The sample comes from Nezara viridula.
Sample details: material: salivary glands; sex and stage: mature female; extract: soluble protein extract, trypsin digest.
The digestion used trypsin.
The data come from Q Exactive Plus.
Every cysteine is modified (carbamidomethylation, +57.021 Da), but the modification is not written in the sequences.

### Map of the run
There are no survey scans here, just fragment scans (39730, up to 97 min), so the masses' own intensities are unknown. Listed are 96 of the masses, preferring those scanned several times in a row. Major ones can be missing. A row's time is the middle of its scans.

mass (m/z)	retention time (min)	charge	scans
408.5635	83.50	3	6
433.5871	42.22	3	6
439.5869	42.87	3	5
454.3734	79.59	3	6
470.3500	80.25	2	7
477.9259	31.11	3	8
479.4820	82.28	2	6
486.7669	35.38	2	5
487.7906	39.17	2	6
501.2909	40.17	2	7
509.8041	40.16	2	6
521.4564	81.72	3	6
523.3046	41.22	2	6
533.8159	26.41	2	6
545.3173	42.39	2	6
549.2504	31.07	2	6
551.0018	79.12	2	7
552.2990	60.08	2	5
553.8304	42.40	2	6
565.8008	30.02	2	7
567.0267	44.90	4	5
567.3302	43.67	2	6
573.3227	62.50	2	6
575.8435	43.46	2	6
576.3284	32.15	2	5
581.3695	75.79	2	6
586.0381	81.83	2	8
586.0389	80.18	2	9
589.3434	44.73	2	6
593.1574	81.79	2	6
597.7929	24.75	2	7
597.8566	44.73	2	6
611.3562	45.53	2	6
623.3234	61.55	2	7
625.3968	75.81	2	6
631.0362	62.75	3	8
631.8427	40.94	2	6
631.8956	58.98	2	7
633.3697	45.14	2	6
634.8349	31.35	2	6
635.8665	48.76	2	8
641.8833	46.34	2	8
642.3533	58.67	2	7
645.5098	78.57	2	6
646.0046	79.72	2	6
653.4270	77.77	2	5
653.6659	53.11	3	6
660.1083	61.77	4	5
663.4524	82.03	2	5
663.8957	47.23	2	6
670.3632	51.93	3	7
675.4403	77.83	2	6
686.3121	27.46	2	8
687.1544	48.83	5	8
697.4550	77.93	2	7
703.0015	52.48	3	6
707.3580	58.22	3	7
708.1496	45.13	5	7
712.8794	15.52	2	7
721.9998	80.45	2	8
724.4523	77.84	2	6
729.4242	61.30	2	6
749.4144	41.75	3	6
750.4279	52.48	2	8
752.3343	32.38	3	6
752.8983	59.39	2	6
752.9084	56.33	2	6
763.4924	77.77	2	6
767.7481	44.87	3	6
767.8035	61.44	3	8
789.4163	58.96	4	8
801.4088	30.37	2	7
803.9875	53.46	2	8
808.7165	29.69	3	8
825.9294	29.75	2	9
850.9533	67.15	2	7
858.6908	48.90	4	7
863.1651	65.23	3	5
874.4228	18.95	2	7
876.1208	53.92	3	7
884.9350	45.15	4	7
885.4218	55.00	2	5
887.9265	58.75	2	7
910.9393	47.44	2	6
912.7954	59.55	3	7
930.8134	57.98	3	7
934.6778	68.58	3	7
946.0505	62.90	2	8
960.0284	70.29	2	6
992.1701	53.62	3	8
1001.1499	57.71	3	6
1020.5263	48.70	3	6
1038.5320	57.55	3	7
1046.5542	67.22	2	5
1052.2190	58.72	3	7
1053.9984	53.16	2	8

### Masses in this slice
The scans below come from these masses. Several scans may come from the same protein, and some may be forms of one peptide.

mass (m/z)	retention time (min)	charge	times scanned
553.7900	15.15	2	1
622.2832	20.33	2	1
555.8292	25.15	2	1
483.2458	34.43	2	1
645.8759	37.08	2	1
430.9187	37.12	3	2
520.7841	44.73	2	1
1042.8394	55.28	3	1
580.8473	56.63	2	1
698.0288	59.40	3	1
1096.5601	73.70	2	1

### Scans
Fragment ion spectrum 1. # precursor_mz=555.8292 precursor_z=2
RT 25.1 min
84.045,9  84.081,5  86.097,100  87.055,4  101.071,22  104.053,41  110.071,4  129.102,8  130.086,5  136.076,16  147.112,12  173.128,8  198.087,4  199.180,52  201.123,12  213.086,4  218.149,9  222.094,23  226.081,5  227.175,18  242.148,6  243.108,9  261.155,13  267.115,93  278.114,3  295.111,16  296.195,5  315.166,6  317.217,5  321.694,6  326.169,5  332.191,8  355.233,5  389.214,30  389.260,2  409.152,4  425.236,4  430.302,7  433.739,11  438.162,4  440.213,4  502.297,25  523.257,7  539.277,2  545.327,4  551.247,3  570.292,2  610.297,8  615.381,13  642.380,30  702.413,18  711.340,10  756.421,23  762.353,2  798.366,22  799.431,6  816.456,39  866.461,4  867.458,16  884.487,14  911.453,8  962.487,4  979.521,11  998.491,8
Peak annotations:
y1 +K: 147.112
y2 +A: 218.149
y3 +V: 317.217
y4 +L: 430.302
y5 +D: 545.327
y6 +P: 642.380
y6 2+: 321.694
y7 +N: 756.421
y8 +Q: 884.487
b2 +LL: 227.175
b3 +Q: 355.233
y1-H2O: 129.102
y1-NH3: 130.086
y2-NH3: 201.123
y8-NH3: 867.458
y8-H2O 2+: 433.739
a2: 199.180
int PDL: 326.169
int PDLV: 425.236
int NPDL: 440.213
imm Q-NH3: 84.045
imm K-NH3: 84.081
imm L/I: 86.097
imm N: 87.055
imm Q: 101.071
Peptide call: LLQNPDLVAK (prob. 0.99)
Another precursor seems to contribute: MYNSLIGAGGK (2+, m/z 555.78): y3 261.155, b2 295.111, y4 332.191, y5 389.214, b3 409.152, y6 502.297, y7 615.381, y8 702.413, y9 816.456, y10 979.521

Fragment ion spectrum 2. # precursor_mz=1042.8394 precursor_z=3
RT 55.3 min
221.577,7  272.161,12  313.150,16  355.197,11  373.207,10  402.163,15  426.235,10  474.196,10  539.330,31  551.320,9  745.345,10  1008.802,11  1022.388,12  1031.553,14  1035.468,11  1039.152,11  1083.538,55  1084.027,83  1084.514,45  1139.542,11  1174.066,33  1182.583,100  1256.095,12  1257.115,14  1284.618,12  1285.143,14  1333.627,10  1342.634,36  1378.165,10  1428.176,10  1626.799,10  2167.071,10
Peak annotations:
y5: 551.320
y9: 1031.553
y14: 1626.799
y19 2+: 1083.538
y21 2+ +PT: 1182.583
y22 2+ +F: 1256.095
y23 2+ +G: 1284.618
y26 2+ +TAN[+0.9840]: 1428.176
b3 +SAI: 272.161
b4 +T: 373.207
y21-NH3 2+: 1174.066
y24-NH3 2+: 1333.627
b4-H2O: 355.197
b5-H2O: 426.235
b8-H2O: 745.345
int TPN: 313.150
Peptide call: SAITAN[+0.9840]GFPTPNEAQYEGFVHTLEYAGIK (prob. 0.90)

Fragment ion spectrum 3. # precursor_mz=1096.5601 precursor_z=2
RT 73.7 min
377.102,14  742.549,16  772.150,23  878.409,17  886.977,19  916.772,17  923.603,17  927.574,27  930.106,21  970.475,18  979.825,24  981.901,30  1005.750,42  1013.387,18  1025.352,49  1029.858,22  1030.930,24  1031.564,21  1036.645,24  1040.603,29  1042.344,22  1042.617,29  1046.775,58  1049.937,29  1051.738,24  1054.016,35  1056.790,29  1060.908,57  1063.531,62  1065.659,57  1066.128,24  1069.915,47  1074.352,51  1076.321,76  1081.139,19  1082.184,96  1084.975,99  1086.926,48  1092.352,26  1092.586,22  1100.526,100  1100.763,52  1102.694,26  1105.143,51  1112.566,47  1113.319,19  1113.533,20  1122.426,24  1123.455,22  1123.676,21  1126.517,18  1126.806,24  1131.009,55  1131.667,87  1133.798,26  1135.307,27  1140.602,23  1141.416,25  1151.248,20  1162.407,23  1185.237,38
Peak annotations: none
Peptide call: no peptide assigned

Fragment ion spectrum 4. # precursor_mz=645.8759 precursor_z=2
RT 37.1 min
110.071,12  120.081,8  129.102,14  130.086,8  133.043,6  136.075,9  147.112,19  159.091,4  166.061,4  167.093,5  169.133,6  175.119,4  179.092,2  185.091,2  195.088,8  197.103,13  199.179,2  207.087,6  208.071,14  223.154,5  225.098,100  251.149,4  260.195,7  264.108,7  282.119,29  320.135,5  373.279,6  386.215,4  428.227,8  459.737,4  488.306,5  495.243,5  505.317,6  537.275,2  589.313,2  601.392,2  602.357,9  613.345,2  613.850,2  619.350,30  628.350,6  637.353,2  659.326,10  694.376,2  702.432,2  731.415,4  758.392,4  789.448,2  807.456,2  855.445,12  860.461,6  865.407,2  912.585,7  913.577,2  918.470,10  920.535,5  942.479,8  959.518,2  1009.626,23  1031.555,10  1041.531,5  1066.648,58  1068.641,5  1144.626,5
Peak annotations:
y1 +K: 147.112
y2 +I: 260.195
y3 +L: 373.279
y4 +D: 488.306
y5 +L: 601.392
y6 +T: 702.432
y8 +PL: 912.585
y9 +P: 1009.626
y9 2+: 505.317
y10 +G: 1066.648
y11 2+ +H: 602.357
b2 +SH: 225.098
b3 +G: 282.119
b6 +PPL: 589.313
b9 +TLD: 918.470
b9 2+: 459.737
b10 +L: 1031.555
b11 +I: 1144.626
y1-H2O: 129.102
y1-NH3: 130.086
b2-H2O: 207.087
b3-H2O: 264.108
a2: 197.103
precursor-NH3 2+: 637.353
int HG-CO: 167.093
int HG: 195.088
imm H: 110.071
Peptide call: SHGPPLTLDLIK (prob. 0.99)

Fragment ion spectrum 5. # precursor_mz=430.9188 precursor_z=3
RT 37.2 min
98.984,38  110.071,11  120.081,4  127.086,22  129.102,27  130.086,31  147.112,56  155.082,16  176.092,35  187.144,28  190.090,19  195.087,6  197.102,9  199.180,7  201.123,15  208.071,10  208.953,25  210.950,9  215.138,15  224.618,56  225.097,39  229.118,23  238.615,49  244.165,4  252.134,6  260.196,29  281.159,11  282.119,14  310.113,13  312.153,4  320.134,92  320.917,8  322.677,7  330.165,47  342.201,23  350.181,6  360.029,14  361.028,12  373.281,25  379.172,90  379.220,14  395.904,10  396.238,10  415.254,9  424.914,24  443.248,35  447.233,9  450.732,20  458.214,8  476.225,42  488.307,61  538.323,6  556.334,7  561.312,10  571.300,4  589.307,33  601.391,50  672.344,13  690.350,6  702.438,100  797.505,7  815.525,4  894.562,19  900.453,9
The same neutral mass as scan 4, at another charge and at about the same time. The peaks in common include that scan's b3, b6, y1, y2, y3, y4, y5 and y6.
Peak annotations:
y1 +K: 147.112
y2 +I: 260.196
y3 +L: 373.281
y3 2+: 187.144
y4 +D: 488.307
y5 +L: 601.391
y6 +T: 702.438
y7 +L: 815.525
b2 +SH: 225.097
b3 +G: 282.119
b4 +P: 379.172
b4 2+: 190.090
b5 +P: 476.225
b5 2+: 238.615
b6 +L: 589.307
b7 +T: 690.350
y1-H2O: 129.102
y1-NH3: 130.086
y7-H2O: 797.505
y8-H2O: 894.562
b5-H2O: 458.214
b6-H2O: 571.300
b7-H2O: 672.344
b9-H2O: 900.453
b9-H2O 2+: 450.732
a2: 197.102
a6: 561.312
precursor-H2O 3+: 424.914
int GP-CO: 127.086
int GP: 155.082
int HG: 195.087
int LD-CO: 201.123
int LT: 215.138
int LD: 229.118
int GPP: 252.134
int TLD-H2O: 312.153
int TLD: 330.165
int LDL: 342.201
int LTLD: 443.248
imm H: 110.071
Peptide call: SHGPPLTLDLIK (prob. 0.99)

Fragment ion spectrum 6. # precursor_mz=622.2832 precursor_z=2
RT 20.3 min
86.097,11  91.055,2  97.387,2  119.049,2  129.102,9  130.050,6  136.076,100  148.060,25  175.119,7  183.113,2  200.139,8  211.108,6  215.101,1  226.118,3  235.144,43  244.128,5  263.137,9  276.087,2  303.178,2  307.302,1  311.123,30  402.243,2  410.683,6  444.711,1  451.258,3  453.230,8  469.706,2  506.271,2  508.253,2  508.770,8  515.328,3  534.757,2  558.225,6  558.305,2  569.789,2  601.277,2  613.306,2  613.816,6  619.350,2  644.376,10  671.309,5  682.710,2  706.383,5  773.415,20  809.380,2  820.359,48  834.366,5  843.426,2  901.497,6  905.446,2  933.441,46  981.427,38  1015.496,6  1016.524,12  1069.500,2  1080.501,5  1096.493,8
Peak annotations:
y1 +E: 148.060
y2 +Y: 311.123
y6: 809.380
y8 +GD: 981.427
y9 +V: 1080.501
b2 +YV: 263.137
b7: 820.359
b7 2+: 410.683
b8 +I: 933.441
y1-H2O: 130.050
a2: 235.144
a8: 905.446
imm L/I: 86.097
imm Y: 136.076
Peptide call: YVGDRNDIYE (prob. 0.99)

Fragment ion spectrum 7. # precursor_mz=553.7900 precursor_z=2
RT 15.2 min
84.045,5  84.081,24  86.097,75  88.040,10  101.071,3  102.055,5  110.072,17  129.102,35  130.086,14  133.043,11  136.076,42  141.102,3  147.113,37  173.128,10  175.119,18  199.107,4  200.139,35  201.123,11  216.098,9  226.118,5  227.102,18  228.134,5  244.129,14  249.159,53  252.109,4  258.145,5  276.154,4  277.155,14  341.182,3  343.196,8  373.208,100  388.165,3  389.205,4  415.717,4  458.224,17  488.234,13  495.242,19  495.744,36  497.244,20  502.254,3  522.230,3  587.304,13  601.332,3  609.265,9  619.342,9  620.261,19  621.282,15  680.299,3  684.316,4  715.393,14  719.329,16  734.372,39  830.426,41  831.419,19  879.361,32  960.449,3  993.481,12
Peak annotations:
y1 +K: 147.113
y2 +E: 276.154
y3 +P: 373.208
y4 +D: 488.234
y5 +V: 587.304
y6 +K: 715.393
y7 +D: 830.426
y7 2+: 415.717
y8 +Y: 993.481
y8 2+: 497.244
b2 +LY: 277.155
b5 +DKV: 619.342
b6 +D: 734.372
b7 +P: 831.419
b8 +E: 960.449
y1-H2O: 129.102
y1-NH3: 130.086
y2-H2O: 258.145
b5-H2O: 601.332
a2: 249.159
int PE-CO: 199.107
int PE: 227.102
int DK: 244.129
int DKV: 343.196
int DKVD: 458.224
imm E-H2O: 84.045
imm K-NH3: 84.081
imm L/I: 86.097
imm D: 88.040
imm E: 102.055
imm Y: 136.076
Peptide call: LYDKVDPEK (prob. 0.99)

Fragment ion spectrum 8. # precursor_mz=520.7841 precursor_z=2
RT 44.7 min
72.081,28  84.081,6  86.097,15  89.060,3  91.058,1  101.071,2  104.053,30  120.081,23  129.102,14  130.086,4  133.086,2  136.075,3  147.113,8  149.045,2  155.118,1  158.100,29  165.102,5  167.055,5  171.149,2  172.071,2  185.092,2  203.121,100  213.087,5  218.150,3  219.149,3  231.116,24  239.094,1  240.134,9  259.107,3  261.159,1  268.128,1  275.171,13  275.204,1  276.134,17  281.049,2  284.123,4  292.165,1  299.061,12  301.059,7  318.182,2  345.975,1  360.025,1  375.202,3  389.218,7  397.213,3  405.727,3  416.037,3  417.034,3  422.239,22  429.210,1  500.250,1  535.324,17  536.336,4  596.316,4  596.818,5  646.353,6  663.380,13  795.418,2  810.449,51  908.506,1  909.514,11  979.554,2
Peak annotations:
y1 +K: 147.113
y2 +A: 218.150
y3 +G: 275.171
y4 +F: 422.239
y5 +I: 535.324
y6 +Q: 663.380
y7 +F: 810.449
y7 2+: 405.727
y8 +V: 909.514
b2 +MV: 231.116
y1-H2O: 129.102
y1-NH3: 130.086
y6-NH3: 646.353
y7-NH3 2+: 397.213
a2: 203.121
int IF: 261.159
int FQ: 276.134
int IFG: 318.182
int VFQ: 375.202
int FQI: 389.218
imm V: 72.081
imm K-NH3: 84.081
imm L/I: 86.097
imm Q: 101.071
imm M: 104.053
imm F: 120.081
Peptide call: MVFQIFGAK (prob. 0.99)

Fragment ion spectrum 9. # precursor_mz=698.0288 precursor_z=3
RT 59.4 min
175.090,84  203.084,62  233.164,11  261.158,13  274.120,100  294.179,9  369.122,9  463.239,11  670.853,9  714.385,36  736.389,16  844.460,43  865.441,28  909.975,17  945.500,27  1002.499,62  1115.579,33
Peak annotations:
y2 +FK: 294.179
y7: 736.389
y8 +E: 865.441
y9 +H: 1002.499
y10 +I: 1115.579
y13 2+ +AQL: 714.385
y15 2+ +FL: 844.460
y16 2+ +M: 909.975
y17 2+ +A: 945.500
b2 +MA: 203.084
b3 +A: 274.120
a2: 175.090
int FL-CO: 233.164
int FL: 261.158
Peptide call: MAAMFLAQLIHESGGLQFK (prob. 0.99)

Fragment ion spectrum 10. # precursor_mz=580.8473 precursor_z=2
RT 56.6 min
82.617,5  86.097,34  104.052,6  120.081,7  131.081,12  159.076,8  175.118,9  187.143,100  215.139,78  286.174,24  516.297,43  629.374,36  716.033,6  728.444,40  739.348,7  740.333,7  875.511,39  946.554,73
Peak annotations:
y1 +R: 175.118
y4 +PML: 516.297
y5 +L: 629.374
y6 +V: 728.444
y7 +F: 875.511
y8 +A: 946.554
b2 +TL: 215.139
b3 +A: 286.174
a2: 187.143
imm L/I: 86.097
imm M: 104.052
imm F: 120.081
Peptide call: TLAFVLPMLR (prob. 0.99)

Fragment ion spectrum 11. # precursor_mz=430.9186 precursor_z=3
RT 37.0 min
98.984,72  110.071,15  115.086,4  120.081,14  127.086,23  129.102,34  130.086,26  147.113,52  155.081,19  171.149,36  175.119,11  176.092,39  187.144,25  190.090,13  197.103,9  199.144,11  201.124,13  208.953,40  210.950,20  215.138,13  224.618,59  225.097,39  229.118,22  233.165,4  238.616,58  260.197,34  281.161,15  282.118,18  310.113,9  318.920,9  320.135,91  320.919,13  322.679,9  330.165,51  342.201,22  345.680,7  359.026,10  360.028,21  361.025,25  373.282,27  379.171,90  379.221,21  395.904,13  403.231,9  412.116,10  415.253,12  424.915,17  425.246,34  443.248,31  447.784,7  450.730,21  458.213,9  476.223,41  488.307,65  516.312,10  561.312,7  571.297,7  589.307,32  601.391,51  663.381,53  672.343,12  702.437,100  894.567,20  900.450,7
Same precursor as scan 5 and at about the same time. Recurring here: scan 5's b6, y1, y2, y3, y3 2+, y4, y5 and y6.
Peak annotations:
y1 +K: 147.113
y2 +I: 260.197
y3 +L: 373.282
y3 2+: 187.144
y4 +D: 488.307
y5 +L: 601.391
y6 +T: 702.437
b2 +SH: 225.097
b3 +G: 282.118
b4 +P: 379.171
b4 2+: 190.090
b5 +P: 476.223
b5 2+: 238.616
b6 +L: 589.307
b7 2+ +T: 345.680
y1-H2O: 129.102
y1-NH3: 130.086
y8-H2O: 894.567
y8-H2O 2+: 447.784
b5-H2O: 458.213
b6-H2O: 571.297
b7-H2O: 672.343
b9-H2O: 900.450
b9-H2O 2+: 450.730
a2: 197.103
a6: 561.312
precursor-H2O 3+: 424.915
precursor-NH3 3+: 425.246
int GP-CO: 127.086
int GP: 155.081
int LD-CO: 201.124
int LT: 215.138
int LD: 229.118
int TLD: 330.165
int LDL: 342.201
int LTLD: 443.248
imm H: 110.071
Peptide call: SHGPPLTLDLIK (prob. 0.99)

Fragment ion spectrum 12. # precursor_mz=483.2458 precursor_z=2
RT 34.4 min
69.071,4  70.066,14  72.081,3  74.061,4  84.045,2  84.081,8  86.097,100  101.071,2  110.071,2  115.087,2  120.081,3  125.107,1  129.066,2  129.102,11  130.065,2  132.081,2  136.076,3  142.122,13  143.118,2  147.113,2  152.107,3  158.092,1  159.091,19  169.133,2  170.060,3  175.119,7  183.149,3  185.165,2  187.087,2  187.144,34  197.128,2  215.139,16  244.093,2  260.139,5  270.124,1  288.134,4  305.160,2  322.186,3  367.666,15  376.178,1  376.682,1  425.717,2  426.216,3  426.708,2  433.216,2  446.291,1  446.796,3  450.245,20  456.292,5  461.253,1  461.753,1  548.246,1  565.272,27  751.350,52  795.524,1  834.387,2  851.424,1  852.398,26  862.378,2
Peak annotations:
y1 +R: 175.119
y2 +F: 322.186
y3 +Q: 450.245
y4 +D: 565.272
y5 +W: 751.350
y5 2+: 376.178
y6 +T: 852.398
b2 +IT: 215.139
y1-NH3: 158.092
y2-NH3: 305.160
y3-NH3: 433.216
y4-NH3: 548.246
y5-NH3 2+: 367.666
y6-H2O: 834.387
b2-H2O: 197.128
a2: 187.144
int DQ: 244.093
int TW-CO: 260.139
int TW-H2O: 270.124
int TW: 288.134
imm T: 74.061
imm Q-NH3: 84.045
imm L/I: 86.097
imm Q: 101.071
imm F: 120.081
imm W: 159.091
Peptide call: ITWDQFR (prob. 0.99)

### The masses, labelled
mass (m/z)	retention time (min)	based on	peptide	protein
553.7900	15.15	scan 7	LYDKVDPEK	Acyl carrier protein (A0A9P0HL36)
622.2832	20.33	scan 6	YVGDRNDIYE	Acyl carrier protein (A0A9P0HL36)
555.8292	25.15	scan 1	LLQNPDLVAK	Glycoside hydrolase family 19 catalytic domain-containing protein (A0A9P0MQA6)
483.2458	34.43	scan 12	ITWDQFR	Glycoside hydrolase family 19 catalytic domain-containing protein (A0A9P0MQA6)
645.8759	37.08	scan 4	SHGPPLTLDLIK	Acyl carrier protein (A0A9P0HL36)
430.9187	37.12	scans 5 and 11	SHGPPLTLDLIK	Acyl carrier protein (A0A9P0HL36)
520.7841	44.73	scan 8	MVFQIFGAK	Glycoside hydrolase family 19 catalytic domain-containing protein (A0A9P0MQA6)
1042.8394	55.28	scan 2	SAITAN[+0.9840]GFPTPNEAQYEGFVHTLEYAGIK	Glycoside hydrolase family 19 catalytic domain-containing protein (A0A9P0MQA6)
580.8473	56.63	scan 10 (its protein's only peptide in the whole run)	TLAFVLPMLR	Probable ATP-dependent RNA helicase DDX46 (A0A9P0HR87) (rests on one peptide)
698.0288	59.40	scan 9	MAAMFLAQLIHESGGLQFK	Glycoside hydrolase family 19 catalytic domain-containing protein (A0A9P0MQA6)
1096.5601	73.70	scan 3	unknown	-

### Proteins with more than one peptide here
- Scans 1, 2, 8, 9 and 12: 5 peptides of Glycoside hydrolase family 19 catalytic domain-containing protein (NEZAVI_LOCUS10142, A0A9P0MQA6). These scans cover residues 34-69, 73-91, 142-151 and 209-217 of its 227 residues.
- Scans 4, 5, 6, 7 and 11: 3 peptides of Acyl carrier protein (NEZAVI_LOCUS12985, A0A9P0HL36). These scans cover residues 60-71, 80-88 and 138-147 of its 147 residues.